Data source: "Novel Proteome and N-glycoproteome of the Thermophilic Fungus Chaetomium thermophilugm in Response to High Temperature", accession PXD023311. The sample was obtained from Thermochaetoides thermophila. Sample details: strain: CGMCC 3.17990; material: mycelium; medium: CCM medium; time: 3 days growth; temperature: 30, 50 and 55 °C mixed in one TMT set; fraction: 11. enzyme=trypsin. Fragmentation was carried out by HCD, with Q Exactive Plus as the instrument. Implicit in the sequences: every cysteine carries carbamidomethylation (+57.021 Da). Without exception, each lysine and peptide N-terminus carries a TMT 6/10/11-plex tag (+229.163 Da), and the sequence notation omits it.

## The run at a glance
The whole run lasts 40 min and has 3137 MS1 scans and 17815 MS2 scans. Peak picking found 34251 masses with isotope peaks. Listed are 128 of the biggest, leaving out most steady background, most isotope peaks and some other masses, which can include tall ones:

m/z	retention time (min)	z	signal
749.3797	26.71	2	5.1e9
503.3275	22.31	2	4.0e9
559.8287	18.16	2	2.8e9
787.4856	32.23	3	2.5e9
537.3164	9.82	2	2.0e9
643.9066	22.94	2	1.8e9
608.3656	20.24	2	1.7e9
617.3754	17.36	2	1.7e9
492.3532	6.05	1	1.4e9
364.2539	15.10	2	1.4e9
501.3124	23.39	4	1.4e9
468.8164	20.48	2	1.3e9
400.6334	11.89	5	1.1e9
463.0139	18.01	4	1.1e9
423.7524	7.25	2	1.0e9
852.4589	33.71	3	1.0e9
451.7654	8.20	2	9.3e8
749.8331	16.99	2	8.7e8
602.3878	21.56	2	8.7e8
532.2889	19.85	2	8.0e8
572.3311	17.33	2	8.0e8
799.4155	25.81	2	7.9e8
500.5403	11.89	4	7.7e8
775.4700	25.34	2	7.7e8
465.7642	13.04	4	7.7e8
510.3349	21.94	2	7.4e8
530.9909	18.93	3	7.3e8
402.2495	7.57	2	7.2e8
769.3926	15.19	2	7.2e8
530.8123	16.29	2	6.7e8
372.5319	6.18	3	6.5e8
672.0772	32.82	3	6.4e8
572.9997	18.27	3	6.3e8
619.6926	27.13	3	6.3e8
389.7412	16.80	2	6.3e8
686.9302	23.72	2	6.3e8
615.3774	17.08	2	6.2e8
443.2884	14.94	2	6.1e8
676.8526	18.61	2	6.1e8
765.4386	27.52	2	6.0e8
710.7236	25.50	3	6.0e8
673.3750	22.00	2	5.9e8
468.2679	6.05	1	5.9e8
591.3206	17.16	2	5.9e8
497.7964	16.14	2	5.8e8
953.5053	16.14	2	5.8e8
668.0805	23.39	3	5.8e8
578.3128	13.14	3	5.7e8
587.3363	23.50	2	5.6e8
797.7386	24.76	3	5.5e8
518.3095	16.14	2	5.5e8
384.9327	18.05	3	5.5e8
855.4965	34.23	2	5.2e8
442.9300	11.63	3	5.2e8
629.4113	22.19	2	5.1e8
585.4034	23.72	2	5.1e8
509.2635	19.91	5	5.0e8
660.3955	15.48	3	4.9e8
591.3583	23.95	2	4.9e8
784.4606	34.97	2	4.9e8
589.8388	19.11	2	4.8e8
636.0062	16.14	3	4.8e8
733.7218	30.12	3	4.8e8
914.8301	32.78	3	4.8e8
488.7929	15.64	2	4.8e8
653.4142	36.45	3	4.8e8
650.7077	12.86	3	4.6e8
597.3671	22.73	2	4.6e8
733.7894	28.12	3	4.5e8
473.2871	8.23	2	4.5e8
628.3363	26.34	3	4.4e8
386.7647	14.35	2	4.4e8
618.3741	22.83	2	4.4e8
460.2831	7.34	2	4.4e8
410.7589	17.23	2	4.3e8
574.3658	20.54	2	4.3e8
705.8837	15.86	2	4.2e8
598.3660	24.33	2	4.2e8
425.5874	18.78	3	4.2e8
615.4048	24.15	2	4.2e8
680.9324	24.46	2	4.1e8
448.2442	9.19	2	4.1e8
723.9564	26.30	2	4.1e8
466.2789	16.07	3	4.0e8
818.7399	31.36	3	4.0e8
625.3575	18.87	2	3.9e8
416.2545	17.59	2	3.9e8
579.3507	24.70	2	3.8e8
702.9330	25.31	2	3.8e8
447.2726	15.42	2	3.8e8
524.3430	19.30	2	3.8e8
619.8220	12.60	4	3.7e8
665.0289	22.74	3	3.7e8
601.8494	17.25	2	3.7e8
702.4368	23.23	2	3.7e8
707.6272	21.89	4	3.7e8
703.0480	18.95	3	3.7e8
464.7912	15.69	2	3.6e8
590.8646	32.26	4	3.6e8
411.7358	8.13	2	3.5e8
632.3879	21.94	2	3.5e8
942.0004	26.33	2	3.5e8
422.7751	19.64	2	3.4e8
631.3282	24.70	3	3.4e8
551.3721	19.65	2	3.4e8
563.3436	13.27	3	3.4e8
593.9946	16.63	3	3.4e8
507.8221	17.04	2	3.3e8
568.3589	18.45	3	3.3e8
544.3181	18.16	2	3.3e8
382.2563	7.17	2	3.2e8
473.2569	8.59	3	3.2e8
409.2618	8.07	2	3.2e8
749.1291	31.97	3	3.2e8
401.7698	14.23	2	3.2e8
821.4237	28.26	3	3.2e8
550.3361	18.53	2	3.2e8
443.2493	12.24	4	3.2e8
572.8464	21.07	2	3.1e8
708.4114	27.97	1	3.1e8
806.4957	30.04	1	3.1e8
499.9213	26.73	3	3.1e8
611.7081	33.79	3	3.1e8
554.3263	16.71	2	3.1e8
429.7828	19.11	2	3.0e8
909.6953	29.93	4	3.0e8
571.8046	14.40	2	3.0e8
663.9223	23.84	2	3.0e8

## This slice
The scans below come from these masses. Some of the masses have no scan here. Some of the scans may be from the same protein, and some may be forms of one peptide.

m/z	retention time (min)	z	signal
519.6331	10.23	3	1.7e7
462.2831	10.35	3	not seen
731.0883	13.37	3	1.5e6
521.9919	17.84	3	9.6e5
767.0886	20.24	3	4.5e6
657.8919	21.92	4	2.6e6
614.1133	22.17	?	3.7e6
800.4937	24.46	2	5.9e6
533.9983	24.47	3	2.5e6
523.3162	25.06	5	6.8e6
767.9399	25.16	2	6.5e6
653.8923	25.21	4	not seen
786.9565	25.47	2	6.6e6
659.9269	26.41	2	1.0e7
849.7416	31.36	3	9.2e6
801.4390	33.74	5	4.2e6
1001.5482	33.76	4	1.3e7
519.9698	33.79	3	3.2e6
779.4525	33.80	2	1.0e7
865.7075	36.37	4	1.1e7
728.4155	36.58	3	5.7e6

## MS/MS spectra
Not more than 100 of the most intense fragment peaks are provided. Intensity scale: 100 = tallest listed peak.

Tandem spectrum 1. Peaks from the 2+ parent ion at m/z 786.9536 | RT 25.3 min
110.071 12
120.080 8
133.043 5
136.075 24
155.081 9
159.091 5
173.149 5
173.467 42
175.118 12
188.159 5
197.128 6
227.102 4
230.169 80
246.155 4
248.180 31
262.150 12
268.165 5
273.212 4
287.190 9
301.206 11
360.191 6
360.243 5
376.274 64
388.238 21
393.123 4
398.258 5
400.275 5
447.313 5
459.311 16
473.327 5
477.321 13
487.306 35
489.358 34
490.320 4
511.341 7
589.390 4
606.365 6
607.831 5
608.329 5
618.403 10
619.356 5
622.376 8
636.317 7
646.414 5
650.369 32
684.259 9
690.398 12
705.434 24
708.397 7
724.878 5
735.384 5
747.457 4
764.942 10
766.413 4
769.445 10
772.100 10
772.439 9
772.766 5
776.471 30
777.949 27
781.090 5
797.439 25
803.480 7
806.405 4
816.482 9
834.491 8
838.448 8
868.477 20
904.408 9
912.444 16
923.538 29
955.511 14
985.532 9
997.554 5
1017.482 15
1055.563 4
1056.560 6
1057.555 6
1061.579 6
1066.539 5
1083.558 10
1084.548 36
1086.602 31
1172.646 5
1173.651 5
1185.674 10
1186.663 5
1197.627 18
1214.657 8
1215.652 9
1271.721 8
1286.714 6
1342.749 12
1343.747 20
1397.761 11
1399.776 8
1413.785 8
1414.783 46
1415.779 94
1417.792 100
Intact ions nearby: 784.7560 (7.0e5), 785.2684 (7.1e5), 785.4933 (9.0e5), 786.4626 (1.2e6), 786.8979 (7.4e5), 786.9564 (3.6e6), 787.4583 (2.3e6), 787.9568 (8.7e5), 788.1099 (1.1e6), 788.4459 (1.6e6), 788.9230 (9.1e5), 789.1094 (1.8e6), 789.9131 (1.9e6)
Candidates, best first:
- GTVYFASELK | firm, 99%
Peak identities:
| m/z | ion |
|---|---|
| 120.080 | F immonium |
| 136.075 | Y immonium |
| 230.169 | cleaved tag |
| 287.190 | b1+ |
| 360.243 | a2+ |
| 376.274 | y1+ |
| 388.238 | b2+ |
| 459.311 | a3+ |
| 487.306 | b3+ |
| 489.358 | y2+ |
| 618.403 | y3+ |
| 622.376 | a4+ |
| 650.369 | b4+ |
| 705.434 | y4+ |
| 769.445 | a5+ |
| 776.471 | y5+ |
| 777.949 | prec-H2O++ |
| 797.439 | b5+ |
| 868.477 | b6+ |
| 923.538 | y6+ |
| 955.511 | b7+ |
| 1056.560 | a8+ |
| 1057.555 | a8+ isotope |
| 1066.539 | b8-H2O+ |
| 1084.548 | b8+ |
| 1086.602 | y7+ |
| 1185.674 | y8+ |
| 1197.627 | b9+ |
| 1286.714 | y9+ |

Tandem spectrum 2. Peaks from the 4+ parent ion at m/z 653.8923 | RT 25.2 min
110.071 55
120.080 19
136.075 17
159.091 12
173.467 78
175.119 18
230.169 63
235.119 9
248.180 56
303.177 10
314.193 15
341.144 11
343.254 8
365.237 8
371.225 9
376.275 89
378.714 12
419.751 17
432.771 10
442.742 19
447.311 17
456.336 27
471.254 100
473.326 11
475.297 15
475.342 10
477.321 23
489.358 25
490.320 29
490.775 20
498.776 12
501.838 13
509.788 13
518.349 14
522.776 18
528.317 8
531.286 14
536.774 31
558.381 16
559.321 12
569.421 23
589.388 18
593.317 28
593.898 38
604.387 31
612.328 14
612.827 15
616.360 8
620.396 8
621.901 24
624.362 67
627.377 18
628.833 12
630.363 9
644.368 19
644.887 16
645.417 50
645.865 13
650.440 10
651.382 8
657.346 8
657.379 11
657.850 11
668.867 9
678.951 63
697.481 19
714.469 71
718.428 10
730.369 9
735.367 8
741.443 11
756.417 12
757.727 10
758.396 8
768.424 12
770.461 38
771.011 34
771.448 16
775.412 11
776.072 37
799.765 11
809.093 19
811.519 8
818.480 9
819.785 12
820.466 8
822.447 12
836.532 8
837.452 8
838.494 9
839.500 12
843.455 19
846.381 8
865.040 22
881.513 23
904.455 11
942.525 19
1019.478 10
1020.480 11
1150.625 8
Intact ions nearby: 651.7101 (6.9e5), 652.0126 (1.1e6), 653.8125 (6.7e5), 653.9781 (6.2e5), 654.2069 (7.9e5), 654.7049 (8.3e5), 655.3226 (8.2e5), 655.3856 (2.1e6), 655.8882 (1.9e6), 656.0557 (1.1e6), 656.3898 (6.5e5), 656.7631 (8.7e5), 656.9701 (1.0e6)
Candidates, best first:
- FIHEQGMLAGIAIKPATK | firm, 99%
Peak identities:
| m/z | ion |
|---|---|
| 110.071 | H immonium |
| 120.080 | F immonium |
| 230.169 | cleaved tag |
| 314.193 | b3++ |
| 376.275 | y1+ |
| 378.714 | b4++ |
| 442.742 | b5++ |
| 471.254 | b6++ |
| 477.321 | y2+ |
| 490.320 | b2+ |
| 501.838 | y5++ |
| 536.774 | b7++ |
| 558.381 | y6++ |
| 593.317 | b8++ |
| 593.898 | y7++ |
| 627.377 | b3+ |
| 628.833 | b9++ |
| 645.417 | y4+ |
| 650.440 | y8++ |
| 657.346 | b10++ |
| 657.850 | b10++ isotope |
| 678.951 | y9++ |
| 714.469 | y10++ |
| 756.417 | b4+ |
| 771.011 | y11++ |
| 836.532 | y12++ |
| 865.040 | y13++ |

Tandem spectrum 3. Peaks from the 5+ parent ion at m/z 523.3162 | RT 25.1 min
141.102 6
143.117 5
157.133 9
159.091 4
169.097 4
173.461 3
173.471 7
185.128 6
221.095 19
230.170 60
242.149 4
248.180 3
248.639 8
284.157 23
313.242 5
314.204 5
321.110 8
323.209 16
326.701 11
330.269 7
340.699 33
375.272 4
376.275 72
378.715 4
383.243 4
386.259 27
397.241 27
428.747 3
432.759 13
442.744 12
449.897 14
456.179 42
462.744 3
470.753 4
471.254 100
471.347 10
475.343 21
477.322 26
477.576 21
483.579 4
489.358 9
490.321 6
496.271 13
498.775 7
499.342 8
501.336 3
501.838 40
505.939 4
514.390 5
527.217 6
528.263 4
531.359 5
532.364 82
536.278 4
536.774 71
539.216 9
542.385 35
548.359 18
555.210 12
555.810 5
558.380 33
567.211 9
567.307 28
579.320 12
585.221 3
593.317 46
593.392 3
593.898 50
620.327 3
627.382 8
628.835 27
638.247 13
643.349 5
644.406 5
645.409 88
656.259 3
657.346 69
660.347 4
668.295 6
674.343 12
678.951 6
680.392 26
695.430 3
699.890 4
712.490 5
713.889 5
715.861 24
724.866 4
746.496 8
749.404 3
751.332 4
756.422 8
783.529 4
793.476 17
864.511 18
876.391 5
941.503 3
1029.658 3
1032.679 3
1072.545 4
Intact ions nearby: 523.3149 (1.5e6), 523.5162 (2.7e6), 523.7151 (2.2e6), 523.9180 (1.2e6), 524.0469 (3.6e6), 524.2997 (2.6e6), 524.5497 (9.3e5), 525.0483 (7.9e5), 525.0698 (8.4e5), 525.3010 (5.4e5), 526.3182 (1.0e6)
Same neutral mass as scan 2, in a different charge state and at about the same time. The peaks in common include that scan's b10++, y1+, y2+, y4+, y5++, y6++, y7++ and y9++.
Candidates, best first:
- FIHEQGMLAGIAIKPATK | firm, 99%
Peak identities:
| m/z | ion |
|---|---|
| 141.102 | internal-PA-CO |
| 157.133 | internal-LA-CO |
| 169.097 | internal-PA |
| 185.128 | internal-LA |
| 230.170 | cleaved tag |
| 242.149 | internal-LAG |
| 314.204 | y4-H2O++ |
| 323.209 | y4++ |
| 376.275 | y1+ |
| 378.715 | b4++ |
| 442.744 | b5++ |
| 462.744 | b6-NH3++ |
| 471.254 | b6++ |
| 471.347 | internal-IK |
| 477.322 | y2+ |
| 490.321 | b2+ |
| 501.838 | y5++ |
| 528.263 | b7-NH3++ |
| 536.774 | b7++ |
| 542.385 | internal-AIK |
| 548.359 | y3+ |
| 558.380 | y6++ |
| 593.317 | b8++ |
| 593.898 | y7++ |
| 620.327 | b9-NH3++ |
| 627.382 | b3+ |
| 628.835 | b9++ |
| 645.409 | y4+ |
| 657.346 | b10++ |
| 678.951 | y9++ |
| 713.889 | b11++ |
| 749.404 | b12++ |
| 756.422 | b4+ |
| 941.503 | b6+ |
| 1072.545 | b7+ |

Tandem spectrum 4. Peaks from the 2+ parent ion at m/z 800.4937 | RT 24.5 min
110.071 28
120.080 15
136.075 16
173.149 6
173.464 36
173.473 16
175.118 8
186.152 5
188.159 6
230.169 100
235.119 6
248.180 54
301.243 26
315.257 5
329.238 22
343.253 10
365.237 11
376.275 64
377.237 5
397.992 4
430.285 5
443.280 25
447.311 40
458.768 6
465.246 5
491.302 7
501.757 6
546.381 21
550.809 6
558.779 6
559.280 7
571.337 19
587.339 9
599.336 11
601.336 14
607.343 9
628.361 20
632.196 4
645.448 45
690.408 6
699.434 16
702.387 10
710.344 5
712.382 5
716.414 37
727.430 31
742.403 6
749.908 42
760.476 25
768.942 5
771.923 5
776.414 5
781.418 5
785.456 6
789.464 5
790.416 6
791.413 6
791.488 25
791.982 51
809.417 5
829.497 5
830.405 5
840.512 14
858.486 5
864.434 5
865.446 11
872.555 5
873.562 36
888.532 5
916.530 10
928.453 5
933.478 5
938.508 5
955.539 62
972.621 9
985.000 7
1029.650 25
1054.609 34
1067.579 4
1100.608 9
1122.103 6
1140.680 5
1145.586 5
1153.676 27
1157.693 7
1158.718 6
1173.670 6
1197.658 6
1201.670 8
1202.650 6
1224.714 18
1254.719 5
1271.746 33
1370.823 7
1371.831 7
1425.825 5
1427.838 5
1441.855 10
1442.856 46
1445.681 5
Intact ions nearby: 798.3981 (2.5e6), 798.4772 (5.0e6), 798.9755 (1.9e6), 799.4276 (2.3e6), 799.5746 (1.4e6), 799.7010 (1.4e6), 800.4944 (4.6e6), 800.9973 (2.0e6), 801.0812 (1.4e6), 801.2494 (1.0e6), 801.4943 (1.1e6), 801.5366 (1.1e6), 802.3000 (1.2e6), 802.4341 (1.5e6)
Candidates, best first:
- VNQGVLDVVAK | firm, 99%
Peak identities:
| m/z | ion |
|---|---|
| 230.169 | cleaved tag |
| 301.243 | a1+ |
| 329.238 | b1+ |
| 376.275 | y1+ |
| 430.285 | y2-NH3+ |
| 443.280 | b2+ |
| 447.311 | y2+ |
| 546.381 | y3+ |
| 571.337 | b3+ |
| 628.361 | b4+ |
| 645.448 | y4+ |
| 699.434 | a5+ |
| 727.430 | b5+ |
| 760.476 | y5+ |
| 791.488 | prec-H2O++ |
| 791.982 | prec-NH3++ |
| 840.512 | b6+ |
| 873.562 | y6+ |
| 938.508 | b7-NH3+ |
| 955.539 | b7+ |
| 972.621 | y7+ |
| 1029.650 | y8+ |
| 1054.609 | b8+ |
| 1140.680 | y9-NH3+ |
| 1153.676 | b9+ |
| 1224.714 | b10+ |
| 1254.719 | y10-NH3+ |
| 1271.746 | y10+ |

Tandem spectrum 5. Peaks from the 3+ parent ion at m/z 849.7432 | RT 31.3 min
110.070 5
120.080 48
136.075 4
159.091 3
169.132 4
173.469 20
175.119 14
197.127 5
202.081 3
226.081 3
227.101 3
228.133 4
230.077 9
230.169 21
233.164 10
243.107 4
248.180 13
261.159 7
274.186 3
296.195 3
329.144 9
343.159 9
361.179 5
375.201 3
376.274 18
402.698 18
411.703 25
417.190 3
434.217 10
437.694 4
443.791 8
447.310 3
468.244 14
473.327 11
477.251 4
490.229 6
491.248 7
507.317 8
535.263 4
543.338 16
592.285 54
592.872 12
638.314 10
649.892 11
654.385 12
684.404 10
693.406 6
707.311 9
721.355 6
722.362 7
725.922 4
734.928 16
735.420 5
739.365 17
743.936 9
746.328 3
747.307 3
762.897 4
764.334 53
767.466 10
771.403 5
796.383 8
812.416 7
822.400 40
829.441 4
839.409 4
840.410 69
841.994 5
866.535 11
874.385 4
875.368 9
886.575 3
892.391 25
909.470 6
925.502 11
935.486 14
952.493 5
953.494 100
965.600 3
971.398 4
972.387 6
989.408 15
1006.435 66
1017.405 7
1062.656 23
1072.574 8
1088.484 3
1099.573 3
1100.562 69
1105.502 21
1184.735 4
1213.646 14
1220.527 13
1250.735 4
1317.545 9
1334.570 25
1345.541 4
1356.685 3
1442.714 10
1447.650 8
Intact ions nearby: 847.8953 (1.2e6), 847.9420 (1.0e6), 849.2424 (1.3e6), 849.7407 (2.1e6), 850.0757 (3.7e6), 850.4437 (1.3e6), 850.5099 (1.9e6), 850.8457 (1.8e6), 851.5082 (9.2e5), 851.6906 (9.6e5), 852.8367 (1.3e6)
Candidates, best first:
- TCFTTLFINDVNQGDGTCVR | firm, 99%
Peak identities:
| m/z | ion |
|---|---|
| 120.080 | F immonium |
| 175.119 | y1+ |
| 202.081 | internal-ND-CO |
| 228.133 | internal-IN |
| 230.077 | internal-ND |
| 230.169 | cleaved tag |
| 233.164 | internal-LF-CO |
| 243.107 | internal-NQ |
| 261.159 | internal-LF |
| 274.186 | y2+ |
| 329.144 | internal-NDV |
| 343.159 | internal-IND |
| 375.201 | internal-FIN |
| 417.190 | y3-NH3+ |
| 434.217 | y3+ |
| 437.694 | y8-H2O++ |
| 490.229 | internal-FIND |
| 491.248 | b2+ |
| 535.263 | y4+ |
| 592.285 | y5+ |
| 638.314 | b3+ |
| 707.311 | y6+ |
| 721.355 | b4-H2O+ |
| 739.365 | b4+ |
| 746.328 | y7-H2O+ |
| 747.307 | y7-NH3+ |
| 764.334 | y7+ |
| 812.416 | a5+ |
| 822.400 | b5-H2O+ |
| 840.410 | b5+ |
| 874.385 | y8-H2O+ |
| 875.368 | y8-NH3+ |
| 892.391 | y8+ |
| 925.502 | a6+ |
| 935.486 | b6-H2O+ |
| 953.494 | b6+ |
| 989.408 | y9-NH3+ |
| 1006.435 | y9+ |
| 1088.484 | y10-NH3+ |
| 1100.562 | b7+ |
| 1105.502 | y10+ |
| 1213.646 | b8+ |
| 1220.527 | y11+ |
| 1317.545 | y12-NH3+ |
| 1334.570 | y12+ |
| 1442.714 | b10+ |
| 1447.650 | y13+ |

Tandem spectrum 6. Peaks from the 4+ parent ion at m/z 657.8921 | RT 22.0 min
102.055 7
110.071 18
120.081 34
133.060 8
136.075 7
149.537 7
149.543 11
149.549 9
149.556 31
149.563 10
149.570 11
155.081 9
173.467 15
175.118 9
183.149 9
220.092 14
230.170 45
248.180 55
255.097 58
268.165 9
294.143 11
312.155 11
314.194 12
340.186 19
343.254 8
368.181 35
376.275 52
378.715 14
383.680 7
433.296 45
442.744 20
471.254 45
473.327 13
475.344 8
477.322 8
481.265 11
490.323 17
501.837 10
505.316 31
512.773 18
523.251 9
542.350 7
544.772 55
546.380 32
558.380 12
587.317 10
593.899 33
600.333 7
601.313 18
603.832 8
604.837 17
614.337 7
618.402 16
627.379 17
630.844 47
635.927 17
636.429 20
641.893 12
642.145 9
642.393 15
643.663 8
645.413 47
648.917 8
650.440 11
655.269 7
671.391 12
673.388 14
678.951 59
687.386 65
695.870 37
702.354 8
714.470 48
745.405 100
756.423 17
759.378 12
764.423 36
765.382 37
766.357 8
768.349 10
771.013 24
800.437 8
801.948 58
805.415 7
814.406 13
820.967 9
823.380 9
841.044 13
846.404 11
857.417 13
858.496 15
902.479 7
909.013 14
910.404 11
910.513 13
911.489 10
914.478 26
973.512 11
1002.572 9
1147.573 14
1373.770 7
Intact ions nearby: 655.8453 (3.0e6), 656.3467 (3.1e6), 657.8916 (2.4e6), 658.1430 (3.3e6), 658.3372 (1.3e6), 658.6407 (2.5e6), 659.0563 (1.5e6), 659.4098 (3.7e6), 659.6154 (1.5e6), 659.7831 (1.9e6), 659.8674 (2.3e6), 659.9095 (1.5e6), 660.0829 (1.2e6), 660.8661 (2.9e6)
Against scan 3, the neutral mass is about 15.99 Da heavier. Shared peaks include that scan's b6++, y1+, y2+, y4+, y5++, y6++, y7++ and y9++. Shifted by that mass, divided by the ion's charge: scan 3's b7++ to 544.772, b8++ to 601.313.
Candidates, best first:
- FIHEQGM(ox)LAGIAIKPATK | firm, 99%
Peak identities:
| m/z | ion |
|---|---|
| 102.055 | E immonium |
| 110.071 | H immonium |
| 120.081 | F immonium |
| 230.170 | cleaved tag |
| 314.194 | b3++ |
| 376.275 | y1+ |
| 378.715 | b4++ |
| 442.744 | b5++ |
| 471.254 | b6++ |
| 477.322 | y2+ |
| 490.323 | b2+ |
| 501.837 | y5++ |
| 544.772 | b7++ |
| 558.380 | y6++ |
| 593.899 | y7++ |
| 601.313 | b8++ |
| 627.379 | b3+ |
| 641.893 | prec-CH4SO++++ |
| 642.145 | prec-CH4SO++++ isotope |
| 642.393 | prec-CH4SO++++ 2nd isotope |
| 645.413 | y4+ |
| 650.440 | y8++ |
| 678.951 | y9++ |
| 714.470 | y10++ |
| 756.423 | b4+ |
| 771.013 | y11++ |

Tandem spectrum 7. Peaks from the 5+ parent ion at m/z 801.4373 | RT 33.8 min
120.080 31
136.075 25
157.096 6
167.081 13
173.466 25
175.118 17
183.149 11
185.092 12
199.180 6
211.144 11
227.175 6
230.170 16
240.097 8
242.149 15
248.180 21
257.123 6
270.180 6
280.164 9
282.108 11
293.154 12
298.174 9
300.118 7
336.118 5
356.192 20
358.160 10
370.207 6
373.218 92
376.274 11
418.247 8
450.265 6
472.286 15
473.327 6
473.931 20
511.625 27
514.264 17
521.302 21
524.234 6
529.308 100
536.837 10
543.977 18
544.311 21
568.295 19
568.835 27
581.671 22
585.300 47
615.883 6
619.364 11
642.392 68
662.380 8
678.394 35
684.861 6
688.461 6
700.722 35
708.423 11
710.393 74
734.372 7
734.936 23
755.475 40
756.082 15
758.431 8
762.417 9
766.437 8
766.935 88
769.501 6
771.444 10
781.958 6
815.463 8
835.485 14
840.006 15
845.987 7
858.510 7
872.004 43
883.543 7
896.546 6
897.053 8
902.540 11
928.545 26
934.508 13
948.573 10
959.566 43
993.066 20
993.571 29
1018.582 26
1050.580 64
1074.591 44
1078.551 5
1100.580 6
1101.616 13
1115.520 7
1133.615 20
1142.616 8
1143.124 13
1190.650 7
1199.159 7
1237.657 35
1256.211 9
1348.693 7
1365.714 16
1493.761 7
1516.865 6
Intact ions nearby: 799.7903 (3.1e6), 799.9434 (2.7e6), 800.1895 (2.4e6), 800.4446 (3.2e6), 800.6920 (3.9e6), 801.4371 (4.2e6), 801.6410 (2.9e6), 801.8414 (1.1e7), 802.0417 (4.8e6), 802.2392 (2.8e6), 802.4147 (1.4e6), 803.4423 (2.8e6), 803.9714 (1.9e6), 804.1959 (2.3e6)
Candidates, best first:
- M(ox)HAPPKPADIPILEDPSILQQYDGFLLGVPTR | firm, 99%
Peak identities:
| m/z | ion |
|---|---|
| 120.080 | F immonium |
| 136.075 | Y immonium |
| 157.096 | internal-GV |
| 167.081 | internal-PS-H2O |
| 175.118 | y1+ |
| 183.149 | internal-IP-CO |
| 185.092 | internal-PS |
| 199.180 | internal-IL-CO |
| 211.144 | internal-IP |
| 227.175 | internal-IL |
| 230.170 | cleaved tag |
| 242.149 | internal-LQ |
| 257.123 | internal-QQ |
| 270.180 | internal-LGV |
| 280.164 | internal-PSI-H2O |
| 282.108 | internal-DPS-H2O |
| 293.154 | b3++ |
| 298.174 | internal-PSI |
| 300.118 | internal-DPS |
| 336.118 | internal-YDG |
| 356.192 | y3-NH3+ |
| 358.160 | internal-LED |
| 370.207 | internal-LQQ |
| 373.218 | y3+ |
| 450.265 | b2-CH4SO+ |
| 472.286 | y4+ |
| 473.931 | b9+++ |
| 511.625 | b10+++ |
| 514.264 | b2+ |
| 521.302 | b3-CH4SO+ |
| 529.308 | y5+ |
| 543.977 | b11+++ |
| 544.311 | b11+++ isotope |
| 568.295 | internal-PILED |
| 568.835 | b6++ |
| 581.671 | b12+++ |
| 585.300 | b3+ |
| 619.364 | b13+++ |
| 642.392 | y6+ |
| 662.380 | b14+++ |
| 700.722 | b15+++ |
| 710.393 | b9++ |
| 755.475 | y7+ |
| 766.935 | b10++ |
| 815.463 | b11++ |
| 835.485 | internal-PPKPAD |
| 872.004 | b12++ |
| 902.540 | y8+ |
| 928.545 | b13++ |
| 959.566 | y9+ |
| 993.066 | b14++ |
| 993.571 | b14++ isotope |
| 1050.580 | b15++ |
| 1074.591 | y10+ |
| 1133.615 | b17-H2O++ |
| 1142.616 | b17++ |
| 1143.124 | b17++ isotope |
| 1190.650 | b18-NH3++ |
| 1199.159 | b18++ |
| 1237.657 | y11+ |
| 1348.693 | y12-NH3+ |
| 1365.714 | y12+ |
| 1493.761 | y13+ |

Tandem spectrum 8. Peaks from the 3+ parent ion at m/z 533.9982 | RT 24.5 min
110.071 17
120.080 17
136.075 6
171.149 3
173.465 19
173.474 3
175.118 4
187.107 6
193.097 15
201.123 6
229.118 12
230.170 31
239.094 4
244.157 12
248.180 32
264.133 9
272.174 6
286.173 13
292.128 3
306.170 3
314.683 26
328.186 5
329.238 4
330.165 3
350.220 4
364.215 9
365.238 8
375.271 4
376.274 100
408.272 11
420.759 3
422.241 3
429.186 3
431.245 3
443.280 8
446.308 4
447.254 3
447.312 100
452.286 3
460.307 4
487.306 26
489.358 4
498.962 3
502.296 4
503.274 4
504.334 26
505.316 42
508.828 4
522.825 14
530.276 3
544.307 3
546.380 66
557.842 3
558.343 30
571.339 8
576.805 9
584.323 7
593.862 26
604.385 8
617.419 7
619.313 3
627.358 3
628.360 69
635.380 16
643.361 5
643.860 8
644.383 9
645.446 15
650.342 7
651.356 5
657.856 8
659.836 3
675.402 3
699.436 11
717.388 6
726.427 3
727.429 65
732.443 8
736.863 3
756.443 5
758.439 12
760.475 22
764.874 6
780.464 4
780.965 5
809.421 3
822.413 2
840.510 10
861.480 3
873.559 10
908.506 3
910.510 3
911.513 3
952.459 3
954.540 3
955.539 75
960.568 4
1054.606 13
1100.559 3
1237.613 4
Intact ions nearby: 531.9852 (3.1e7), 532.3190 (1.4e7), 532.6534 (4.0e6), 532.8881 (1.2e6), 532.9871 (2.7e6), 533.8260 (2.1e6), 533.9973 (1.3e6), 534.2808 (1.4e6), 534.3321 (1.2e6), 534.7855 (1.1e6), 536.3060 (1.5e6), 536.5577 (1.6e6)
The same neutral mass as scan 4, at another charge and at about the same time. Recurring here: that scan's b7+, b8+, y1+, y2+, y3+, y4+, y5+ and y6+.
Candidates, best first:
- VNQGVLDVVAK | firm, 99%
Peak identities:
| m/z | ion |
|---|---|
| 201.123 | internal-LD-CO |
| 229.118 | internal-LD |
| 230.170 | cleaved tag |
| 328.186 | internal-VLD |
| 329.238 | b1+ |
| 376.274 | y1+ |
| 443.280 | b2+ |
| 447.312 | y2+ |
| 546.380 | y3+ |
| 571.339 | b3+ |
| 628.360 | b4+ |
| 645.446 | y4+ |
| 699.436 | a5+ |
| 727.429 | b5+ |
| 760.475 | y5+ |
| 840.510 | b6+ |
| 873.559 | y6+ |
| 955.539 | b7+ |
| 1054.606 | b8+ |

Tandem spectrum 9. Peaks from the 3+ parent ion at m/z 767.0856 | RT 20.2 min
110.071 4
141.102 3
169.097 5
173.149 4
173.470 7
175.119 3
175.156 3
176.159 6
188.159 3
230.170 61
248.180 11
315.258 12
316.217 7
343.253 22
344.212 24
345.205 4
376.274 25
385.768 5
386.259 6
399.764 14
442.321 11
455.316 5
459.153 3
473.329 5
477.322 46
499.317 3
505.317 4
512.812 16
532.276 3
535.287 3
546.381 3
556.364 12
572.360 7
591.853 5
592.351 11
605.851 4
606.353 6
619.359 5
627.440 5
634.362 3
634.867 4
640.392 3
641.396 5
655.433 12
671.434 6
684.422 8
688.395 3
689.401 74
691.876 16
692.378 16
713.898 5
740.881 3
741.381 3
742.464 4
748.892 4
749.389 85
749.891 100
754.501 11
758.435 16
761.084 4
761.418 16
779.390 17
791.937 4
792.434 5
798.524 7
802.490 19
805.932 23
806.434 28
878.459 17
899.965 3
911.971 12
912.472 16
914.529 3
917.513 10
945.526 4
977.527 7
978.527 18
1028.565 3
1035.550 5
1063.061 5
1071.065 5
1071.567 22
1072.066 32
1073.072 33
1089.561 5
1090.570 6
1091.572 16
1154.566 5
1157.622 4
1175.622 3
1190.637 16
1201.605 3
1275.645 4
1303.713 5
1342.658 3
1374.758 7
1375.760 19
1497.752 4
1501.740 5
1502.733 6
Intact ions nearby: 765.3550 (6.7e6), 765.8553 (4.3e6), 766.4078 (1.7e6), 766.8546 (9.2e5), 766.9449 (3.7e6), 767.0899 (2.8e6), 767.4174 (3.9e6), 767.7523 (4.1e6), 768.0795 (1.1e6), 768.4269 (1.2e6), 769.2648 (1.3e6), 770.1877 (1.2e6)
Candidates, best first:
- NPKPEWGDDIPDTK | firm, 99%
Peak identities:
| m/z | ion |
|---|---|
| 230.170 | cleaved tag |
| 316.217 | a1+ |
| 344.212 | b1+ |
| 345.205 | y4++ |
| 376.274 | y1+ |
| 399.764 | b3++ |
| 455.316 | internal-PK |
| 477.322 | y2+ |
| 512.812 | b5++ |
| 592.351 | y3+ |
| 605.851 | b6++ |
| 634.362 | b7++ |
| 634.867 | b7++ isotope |
| 689.401 | y4+ |
| 691.876 | b8++ |
| 692.378 | b8++ isotope |
| 740.881 | b9-NH3++ |
| 741.381 | b9-NH3++ isotope |
| 749.389 | b9++ |
| 749.891 | b9++ isotope |
| 761.084 | prec-H2O+++ |
| 761.418 | prec-NH3+++ |
| 798.524 | b3+ |
| 802.490 | y5+ |
| 805.932 | b10++ |
| 806.434 | b10++ isotope |
| 911.971 | b12++ |
| 912.472 | b12++ isotope |
| 917.513 | y6+ |
| 978.527 | y13++ |
| 1089.561 | y8+ |
| 1090.570 | y8+ isotope |
| 1275.645 | y9+ |
| 1501.740 | y11+ |
| 1502.733 | y11+ isotope |

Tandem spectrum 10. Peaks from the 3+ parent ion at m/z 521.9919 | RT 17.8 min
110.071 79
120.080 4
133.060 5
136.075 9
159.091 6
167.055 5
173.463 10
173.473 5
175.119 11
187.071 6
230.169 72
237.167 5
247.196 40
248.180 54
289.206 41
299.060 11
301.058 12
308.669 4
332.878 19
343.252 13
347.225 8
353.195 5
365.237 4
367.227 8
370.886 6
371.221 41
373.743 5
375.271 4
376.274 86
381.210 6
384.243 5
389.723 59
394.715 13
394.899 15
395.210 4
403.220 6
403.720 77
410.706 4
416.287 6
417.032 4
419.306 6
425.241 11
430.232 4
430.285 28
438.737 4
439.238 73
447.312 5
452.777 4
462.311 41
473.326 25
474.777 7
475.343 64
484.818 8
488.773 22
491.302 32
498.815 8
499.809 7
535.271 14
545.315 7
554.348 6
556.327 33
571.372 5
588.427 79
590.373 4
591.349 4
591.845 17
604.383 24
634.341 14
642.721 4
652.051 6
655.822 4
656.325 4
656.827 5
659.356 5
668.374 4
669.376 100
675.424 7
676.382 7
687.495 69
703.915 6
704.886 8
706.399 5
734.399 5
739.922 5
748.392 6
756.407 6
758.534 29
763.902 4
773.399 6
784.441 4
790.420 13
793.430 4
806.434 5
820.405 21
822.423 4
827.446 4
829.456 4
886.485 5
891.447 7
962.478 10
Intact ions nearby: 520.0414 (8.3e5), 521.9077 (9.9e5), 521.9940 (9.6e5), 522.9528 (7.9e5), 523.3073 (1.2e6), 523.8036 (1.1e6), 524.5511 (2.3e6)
Candidates, best first:
- LPNDHAVLVK | firm, 99%
Peak identities:
| m/z | ion |
|---|---|
| 110.071 | H immonium |
| 230.169 | cleaved tag |
| 343.252 | b1+ |
| 376.274 | y1+ |
| 394.715 | b5-H2O++ |
| 395.210 | b5-NH3++ |
| 403.720 | b5++ |
| 430.232 | b6-H2O++ |
| 439.238 | b6++ |
| 475.343 | y2+ |
| 488.773 | b7++ |
| 545.315 | b8++ |
| 554.348 | b3+ |
| 588.427 | y3+ |
| 669.376 | b4+ |
| 687.495 | y4+ |
| 758.534 | y5+ |
| 806.434 | b5+ |

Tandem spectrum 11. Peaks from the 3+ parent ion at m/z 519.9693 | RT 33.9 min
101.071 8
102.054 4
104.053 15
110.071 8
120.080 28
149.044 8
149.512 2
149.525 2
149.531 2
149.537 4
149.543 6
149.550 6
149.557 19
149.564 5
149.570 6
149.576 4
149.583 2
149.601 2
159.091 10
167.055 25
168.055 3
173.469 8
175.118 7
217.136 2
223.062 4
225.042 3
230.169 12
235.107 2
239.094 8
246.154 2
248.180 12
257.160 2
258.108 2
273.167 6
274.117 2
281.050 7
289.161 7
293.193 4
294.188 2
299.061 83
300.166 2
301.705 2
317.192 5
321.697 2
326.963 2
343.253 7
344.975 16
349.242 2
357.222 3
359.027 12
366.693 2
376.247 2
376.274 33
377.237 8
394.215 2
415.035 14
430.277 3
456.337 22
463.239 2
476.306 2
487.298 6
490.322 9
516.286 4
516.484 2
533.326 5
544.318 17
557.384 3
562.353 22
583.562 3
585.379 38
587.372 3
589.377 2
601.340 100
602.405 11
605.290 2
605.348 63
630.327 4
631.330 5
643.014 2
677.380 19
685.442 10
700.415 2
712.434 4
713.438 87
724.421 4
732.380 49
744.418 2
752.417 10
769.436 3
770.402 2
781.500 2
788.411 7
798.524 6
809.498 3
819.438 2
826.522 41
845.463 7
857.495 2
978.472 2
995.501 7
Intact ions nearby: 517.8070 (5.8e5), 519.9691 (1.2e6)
Candidates, best first:
- LLEQLMGGGLAAR | firm, 99%
Peak identities:
| m/z | ion |
|---|---|
| 101.071 | Q immonium |
| 102.054 | E immonium |
| 104.053 | M immonium |
| 175.118 | y1+ |
| 230.169 | cleaved tag |
| 246.154 | y2+ |
| 300.166 | y3-NH3+ |
| 317.192 | y3+ |
| 343.253 | b1+ |
| 366.693 | y8++ |
| 430.277 | y4+ |
| 456.337 | b2+ |
| 487.298 | y5+ |
| 544.318 | y6+ |
| 557.384 | a3+ |
| 585.379 | b3+ |
| 601.340 | y7+ |
| 685.442 | a4+ |
| 713.438 | b4+ |
| 732.380 | y8+ |
| 798.524 | a5+ |
| 809.498 | b5-NH3+ |
| 826.522 | b5+ |
| 845.463 | y9+ |

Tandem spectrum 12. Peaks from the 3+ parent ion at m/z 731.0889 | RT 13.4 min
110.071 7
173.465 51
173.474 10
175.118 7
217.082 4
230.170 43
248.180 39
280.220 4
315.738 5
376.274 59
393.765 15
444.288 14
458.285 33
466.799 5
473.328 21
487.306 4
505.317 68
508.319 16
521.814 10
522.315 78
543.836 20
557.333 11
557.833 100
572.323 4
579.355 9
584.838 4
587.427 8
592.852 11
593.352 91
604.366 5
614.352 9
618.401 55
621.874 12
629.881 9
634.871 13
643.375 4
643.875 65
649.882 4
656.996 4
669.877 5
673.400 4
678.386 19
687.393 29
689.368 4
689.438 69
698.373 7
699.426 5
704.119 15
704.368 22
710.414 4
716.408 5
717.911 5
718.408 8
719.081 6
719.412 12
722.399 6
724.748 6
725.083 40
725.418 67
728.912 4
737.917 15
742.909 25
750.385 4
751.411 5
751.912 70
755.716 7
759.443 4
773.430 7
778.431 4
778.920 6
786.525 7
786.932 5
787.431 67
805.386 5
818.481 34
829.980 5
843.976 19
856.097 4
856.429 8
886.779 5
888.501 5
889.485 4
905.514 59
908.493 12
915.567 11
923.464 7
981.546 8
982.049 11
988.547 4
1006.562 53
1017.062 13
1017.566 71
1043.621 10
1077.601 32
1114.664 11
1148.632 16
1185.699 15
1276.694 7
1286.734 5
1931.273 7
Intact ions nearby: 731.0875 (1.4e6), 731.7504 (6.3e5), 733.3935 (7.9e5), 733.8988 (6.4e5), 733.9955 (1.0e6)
Candidates, best first:
- KAQEQAATSEAIEK | firm, 99%
Peak identities:
| m/z | ion |
|---|---|
| 217.082 | internal-SE |
| 230.170 | cleaved tag |
| 376.274 | y1+ |
| 393.765 | b3++ |
| 458.285 | b4++ |
| 487.306 | y2-H2O+ |
| 505.317 | y2+ |
| 522.315 | b5++ |
| 557.833 | b6++ |
| 584.838 | b7-NH3++ |
| 587.427 | b1+ |
| 593.352 | b7++ |
| 618.401 | y3+ |
| 634.871 | b8-H2O++ |
| 643.875 | b8++ |
| 678.386 | b9-H2O++ |
| 687.393 | b9++ |
| 689.438 | y4+ |
| 725.083 | prec-H2O+++ |
| 725.418 | prec-NH3+++ |
| 742.909 | b10-H2O++ |
| 751.912 | b10++ |
| 778.431 | b11-H2O++ |
| 778.920 | b11-NH3++ |
| 786.525 | b3+ |
| 787.431 | b11++ |
| 818.481 | y5+ |
| 843.976 | b12++ |
| 905.514 | y6+ |
| 908.493 | b13++ |
| 915.567 | b4+ |
| 988.547 | y7-H2O+ |
| 1006.562 | y7+ |
| 1043.621 | b5+ |
| 1077.601 | y8+ |
| 1114.664 | b6+ |
| 1148.632 | y9+ |
| 1185.699 | b7+ |
| 1276.694 | y10+ |
| 1286.734 | b8+ |

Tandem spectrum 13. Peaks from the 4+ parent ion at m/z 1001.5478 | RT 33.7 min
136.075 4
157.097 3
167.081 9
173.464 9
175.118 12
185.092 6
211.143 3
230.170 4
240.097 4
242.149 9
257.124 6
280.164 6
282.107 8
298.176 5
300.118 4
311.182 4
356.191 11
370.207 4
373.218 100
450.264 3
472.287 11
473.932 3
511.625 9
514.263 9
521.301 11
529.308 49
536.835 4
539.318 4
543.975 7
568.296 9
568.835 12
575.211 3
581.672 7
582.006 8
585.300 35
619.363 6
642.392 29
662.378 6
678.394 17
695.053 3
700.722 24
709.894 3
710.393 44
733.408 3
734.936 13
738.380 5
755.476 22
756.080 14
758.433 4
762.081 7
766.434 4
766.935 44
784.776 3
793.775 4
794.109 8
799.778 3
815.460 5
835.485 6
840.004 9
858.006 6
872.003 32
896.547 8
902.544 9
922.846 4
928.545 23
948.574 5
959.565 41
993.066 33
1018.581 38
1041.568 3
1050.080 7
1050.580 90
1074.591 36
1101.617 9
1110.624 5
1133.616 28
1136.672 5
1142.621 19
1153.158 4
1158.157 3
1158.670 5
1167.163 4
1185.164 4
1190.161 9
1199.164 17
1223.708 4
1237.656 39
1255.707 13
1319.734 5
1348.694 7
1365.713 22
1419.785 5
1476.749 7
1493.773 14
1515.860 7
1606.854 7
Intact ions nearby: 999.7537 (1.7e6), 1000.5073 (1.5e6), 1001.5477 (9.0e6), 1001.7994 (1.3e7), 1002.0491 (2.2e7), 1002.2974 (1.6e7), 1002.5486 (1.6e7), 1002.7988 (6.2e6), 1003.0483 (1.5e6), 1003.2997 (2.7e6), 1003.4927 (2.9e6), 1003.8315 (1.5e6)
The same neutral mass as scan 7, at another charge and at about the same time. The peaks in common include that scan's y6+, y7+, y8+, y9+, y10+, y11+, y12+ and y13+.
Candidates, best first:
- M(ox)HAPPKPADIPILEDPSILQQYDGFLLGVPTR | firm, 99%
Peak identities:
| m/z | ion |
|---|---|
| 136.075 | Y immonium |
| 157.097 | internal-GV |
| 167.081 | internal-PS-H2O |
| 175.118 | y1+ |
| 185.092 | internal-PS |
| 211.143 | internal-IP |
| 230.170 | cleaved tag |
| 242.149 | internal-LQ |
| 257.124 | internal-QQ |
| 280.164 | internal-PSI-H2O |
| 282.107 | internal-DPS-H2O |
| 298.176 | internal-PSI |
| 300.118 | internal-DPS |
| 356.191 | y3-NH3+ |
| 370.207 | internal-LQQ |
| 373.218 | y3+ |
| 450.264 | b2-CH4SO+ |
| 472.287 | y4+ |
| 473.932 | b9+++ |
| 511.625 | b10+++ |
| 514.263 | b2+ |
| 521.301 | b3-CH4SO+ |
| 529.308 | y5+ |
| 539.318 | internal-PSILQ |
| 543.975 | b11+++ |
| 568.296 | internal-PILED |
| 568.835 | b6++ |
| 581.672 | b12+++ |
| 582.006 | b12+++ isotope |
| 585.300 | b3+ |
| 619.363 | b13+++ |
| 642.392 | y6+ |
| 662.378 | b14+++ |
| 700.722 | b15+++ |
| 710.393 | b9++ |
| 738.380 | y13-H2O++ |
| 755.476 | y7+ |
| 762.081 | b17+++ |
| 766.935 | b10++ |
| 799.778 | b18+++ |
| 815.460 | b11++ |
| 835.485 | internal-PPKPAD |
| 872.003 | b12++ |
| 902.544 | y8+ |
| 922.846 | b21+++ |
| 928.545 | b13++ |
| 959.565 | y9+ |
| 993.066 | b14++ |
| 1041.568 | b15-H2O++ |
| 1050.580 | b15++ |
| 1074.591 | y10+ |
| 1133.616 | b17-H2O++ |
| 1136.672 | b6+ |
| 1142.621 | b17++ |
| 1190.161 | b18-H2O++ |
| 1199.164 | b18++ |
| 1237.656 | y11+ |
| 1255.707 | b19++ |
| 1319.734 | b20++ |
| 1348.694 | y12-NH3+ |
| 1365.713 | y12+ |
| 1419.785 | b9+ |
| 1476.749 | y13-NH3+ |
| 1493.773 | y13+ |
| 1606.854 | y14+ |

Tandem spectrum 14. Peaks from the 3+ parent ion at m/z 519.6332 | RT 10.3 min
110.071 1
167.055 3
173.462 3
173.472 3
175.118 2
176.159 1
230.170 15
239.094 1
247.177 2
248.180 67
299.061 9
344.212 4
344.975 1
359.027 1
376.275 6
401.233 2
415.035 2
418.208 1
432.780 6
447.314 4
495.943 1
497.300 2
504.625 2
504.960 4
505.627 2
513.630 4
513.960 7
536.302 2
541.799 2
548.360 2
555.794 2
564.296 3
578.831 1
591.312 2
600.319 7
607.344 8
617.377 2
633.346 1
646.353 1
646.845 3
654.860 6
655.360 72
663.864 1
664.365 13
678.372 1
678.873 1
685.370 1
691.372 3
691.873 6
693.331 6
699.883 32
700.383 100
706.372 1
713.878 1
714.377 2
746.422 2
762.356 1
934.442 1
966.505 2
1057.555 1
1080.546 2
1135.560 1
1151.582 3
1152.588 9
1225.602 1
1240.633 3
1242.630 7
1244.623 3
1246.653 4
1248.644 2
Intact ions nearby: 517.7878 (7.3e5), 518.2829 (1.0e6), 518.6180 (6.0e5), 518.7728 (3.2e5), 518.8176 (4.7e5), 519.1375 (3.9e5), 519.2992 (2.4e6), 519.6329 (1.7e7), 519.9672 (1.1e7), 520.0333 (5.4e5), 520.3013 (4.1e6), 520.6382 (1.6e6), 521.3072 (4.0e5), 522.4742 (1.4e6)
Candidates, best first: unassigned

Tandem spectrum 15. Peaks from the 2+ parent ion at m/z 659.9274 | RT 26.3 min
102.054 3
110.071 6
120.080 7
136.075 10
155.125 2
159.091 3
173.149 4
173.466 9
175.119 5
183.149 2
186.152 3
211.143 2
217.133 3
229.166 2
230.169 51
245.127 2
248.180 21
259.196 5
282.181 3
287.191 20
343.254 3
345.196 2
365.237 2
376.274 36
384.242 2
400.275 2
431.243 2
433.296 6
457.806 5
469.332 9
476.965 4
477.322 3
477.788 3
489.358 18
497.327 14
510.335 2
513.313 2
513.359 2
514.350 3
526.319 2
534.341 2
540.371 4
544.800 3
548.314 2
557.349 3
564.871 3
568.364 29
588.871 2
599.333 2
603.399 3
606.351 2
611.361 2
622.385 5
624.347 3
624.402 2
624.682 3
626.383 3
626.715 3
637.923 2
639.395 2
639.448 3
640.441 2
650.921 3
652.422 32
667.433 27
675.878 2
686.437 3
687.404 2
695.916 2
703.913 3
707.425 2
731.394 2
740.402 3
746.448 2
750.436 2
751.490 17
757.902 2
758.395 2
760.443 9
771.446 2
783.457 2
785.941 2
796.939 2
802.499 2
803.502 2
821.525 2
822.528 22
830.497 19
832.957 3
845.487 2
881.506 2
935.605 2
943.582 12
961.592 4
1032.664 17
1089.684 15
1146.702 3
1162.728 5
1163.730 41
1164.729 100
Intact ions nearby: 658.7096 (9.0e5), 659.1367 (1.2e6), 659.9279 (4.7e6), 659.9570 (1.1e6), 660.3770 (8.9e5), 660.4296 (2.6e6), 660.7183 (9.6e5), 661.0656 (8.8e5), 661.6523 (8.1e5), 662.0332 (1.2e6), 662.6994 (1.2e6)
Candidates, best first:
- GPIAVYLK | firm, 99%
Peak identities:
| m/z | ion |
|---|---|
| 136.075 | Y immonium |
| 230.169 | cleaved tag |
| 259.196 | a1+ |
| 282.181 | internal-PIA |
| 287.191 | b1+ |
| 376.274 | y1+ |
| 384.242 | b2+ |
| 469.332 | a3+ |
| 489.358 | y2+ |
| 497.327 | b3+ |
| 540.371 | a4+ |
| 568.364 | b4+ |
| 650.921 | prec-H2O++ |
| 652.422 | y3+ |
| 667.433 | b5+ |
| 751.490 | y4+ |
| 802.499 | a6+ |
| 822.528 | y5+ |
| 830.497 | b6+ |
| 935.605 | y6+ |
| 943.582 | b7+ |
| 1032.664 | y7+ |

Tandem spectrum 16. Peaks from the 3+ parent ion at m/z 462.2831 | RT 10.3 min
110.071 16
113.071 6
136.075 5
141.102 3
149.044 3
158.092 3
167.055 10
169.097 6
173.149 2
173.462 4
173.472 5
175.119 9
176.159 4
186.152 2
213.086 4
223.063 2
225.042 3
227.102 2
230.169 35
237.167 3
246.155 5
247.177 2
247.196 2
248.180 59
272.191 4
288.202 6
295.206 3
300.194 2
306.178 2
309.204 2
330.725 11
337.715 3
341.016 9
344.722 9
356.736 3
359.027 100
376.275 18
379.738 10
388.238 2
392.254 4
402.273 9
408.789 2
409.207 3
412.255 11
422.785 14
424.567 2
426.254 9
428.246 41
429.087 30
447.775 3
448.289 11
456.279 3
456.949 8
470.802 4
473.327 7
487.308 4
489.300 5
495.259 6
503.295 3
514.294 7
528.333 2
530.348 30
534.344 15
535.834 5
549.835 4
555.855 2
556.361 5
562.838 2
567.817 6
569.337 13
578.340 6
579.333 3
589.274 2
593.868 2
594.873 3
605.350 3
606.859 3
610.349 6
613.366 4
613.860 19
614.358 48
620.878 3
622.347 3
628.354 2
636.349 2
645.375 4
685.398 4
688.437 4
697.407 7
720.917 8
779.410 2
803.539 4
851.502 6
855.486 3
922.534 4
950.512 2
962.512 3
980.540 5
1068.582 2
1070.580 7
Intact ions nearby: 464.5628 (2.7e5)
Candidates, best first:
- RPGSLN(deam)GPK | good, 95%
Peak identities:
| m/z | ion |
|---|---|
| 230.169 | cleaved tag |
| 237.167 | y2++ |
| 376.275 | y1+ |
| 428.246 | b6++ |
| 456.279 | prec-H2O+++ |
| 473.327 | y2+ |
| 530.348 | y3+ |
| 610.349 | b4-NH3+ |
| 628.354 | y4-NH3+ |
| 645.375 | y4+ |
| 855.486 | b6+ |

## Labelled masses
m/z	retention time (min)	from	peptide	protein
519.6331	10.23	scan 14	unknown	-
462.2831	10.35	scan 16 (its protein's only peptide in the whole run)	RPGSLN(deam)GPK	Uncharacterized protein (G0S5V1) (rests on one peptide)
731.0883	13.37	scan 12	KAQEQAATSEAIEK	Condensin complex subunit 1 (G0SB82)
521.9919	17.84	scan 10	LPNDHAVLVK	Condensin complex subunit 1 (G0SB82)
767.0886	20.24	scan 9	NPKPEWGDDIPDTK	asparagine synthase (glutamine-hydrolyzing) (G0SEB2)
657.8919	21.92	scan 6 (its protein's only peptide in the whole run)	FIHEQGM(ox)LAGIAIKPATK	Ribulose-phosphate 3-epimerase (G0RZI6) (rests on one peptide)
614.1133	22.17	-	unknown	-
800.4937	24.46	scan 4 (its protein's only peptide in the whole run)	VNQGVLDVVAK	Uncharacterized protein (G0RY16) (rests on one peptide)
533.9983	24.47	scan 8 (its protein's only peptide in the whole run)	VNQGVLDVVAK	Uncharacterized protein (G0RY16) (rests on one peptide)
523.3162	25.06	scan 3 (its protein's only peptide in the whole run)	FIHEQGMLAGIAIKPATK	Ribulose-phosphate 3-epimerase (G0RZI6) (rests on one peptide)
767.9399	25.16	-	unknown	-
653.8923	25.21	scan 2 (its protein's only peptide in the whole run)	FIHEQGMLAGIAIKPATK	Ribulose-phosphate 3-epimerase (G0RZI6) (rests on one peptide)
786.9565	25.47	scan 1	GTVYFASELK	asparagine synthase (glutamine-hydrolyzing) (G0SEB2)
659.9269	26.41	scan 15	GPIAVYLK	lytic cellulose monooxygenase (C4-dehydrogenating) (G0S4L0)
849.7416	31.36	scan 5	TCFTTLFINDVNQGDGTCVR	lytic cellulose monooxygenase (C4-dehydrogenating) (G0S4L0)
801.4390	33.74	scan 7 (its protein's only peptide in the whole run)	M(ox)HAPPKPADIPILEDPSILQQYDGFLLGVPTR	Putative cytoplasm protein (G0SBY0) (rests on one peptide)
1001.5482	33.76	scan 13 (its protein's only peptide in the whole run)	M(ox)HAPPKPADIPILEDPSILQQYDGFLLGVPTR	Putative cytoplasm protein (G0SBY0) (rests on one peptide)
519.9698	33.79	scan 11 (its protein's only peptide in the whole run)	LLEQLMGGGLAAR	Uncharacterized protein (G0SEN4) (rests on one peptide)
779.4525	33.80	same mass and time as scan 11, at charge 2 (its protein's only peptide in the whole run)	LLEQLMGGGLAAR	Uncharacterized protein (G0SEN4) (rests on one peptide)
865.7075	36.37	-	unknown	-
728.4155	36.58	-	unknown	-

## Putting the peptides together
- Scans 1 and 9: 2 peptides of asparagine synthase (glutamine-hydrolyzing) (CTHT_0063130, G0SEB2, Chaetomium thermophilum). These scans cover residues 146-155 and 503-516 of its 565 residues.
- Scans 5 and 15: 2 peptides of lytic cellulose monooxygenase (C4-dehydrogenating) (CTHT_0031380, G0S4L0, Chaetomium thermophilum). These scans cover residues 23-42 and 106-113 of its 465 residues.
- Scans 10 and 12: 2 peptides of Condensin complex subunit 1 (CTHT_0049230, G0SB82, Chaetomium thermophilum). These scans cover residues 576-589 and 820-829 of its 1276 residues.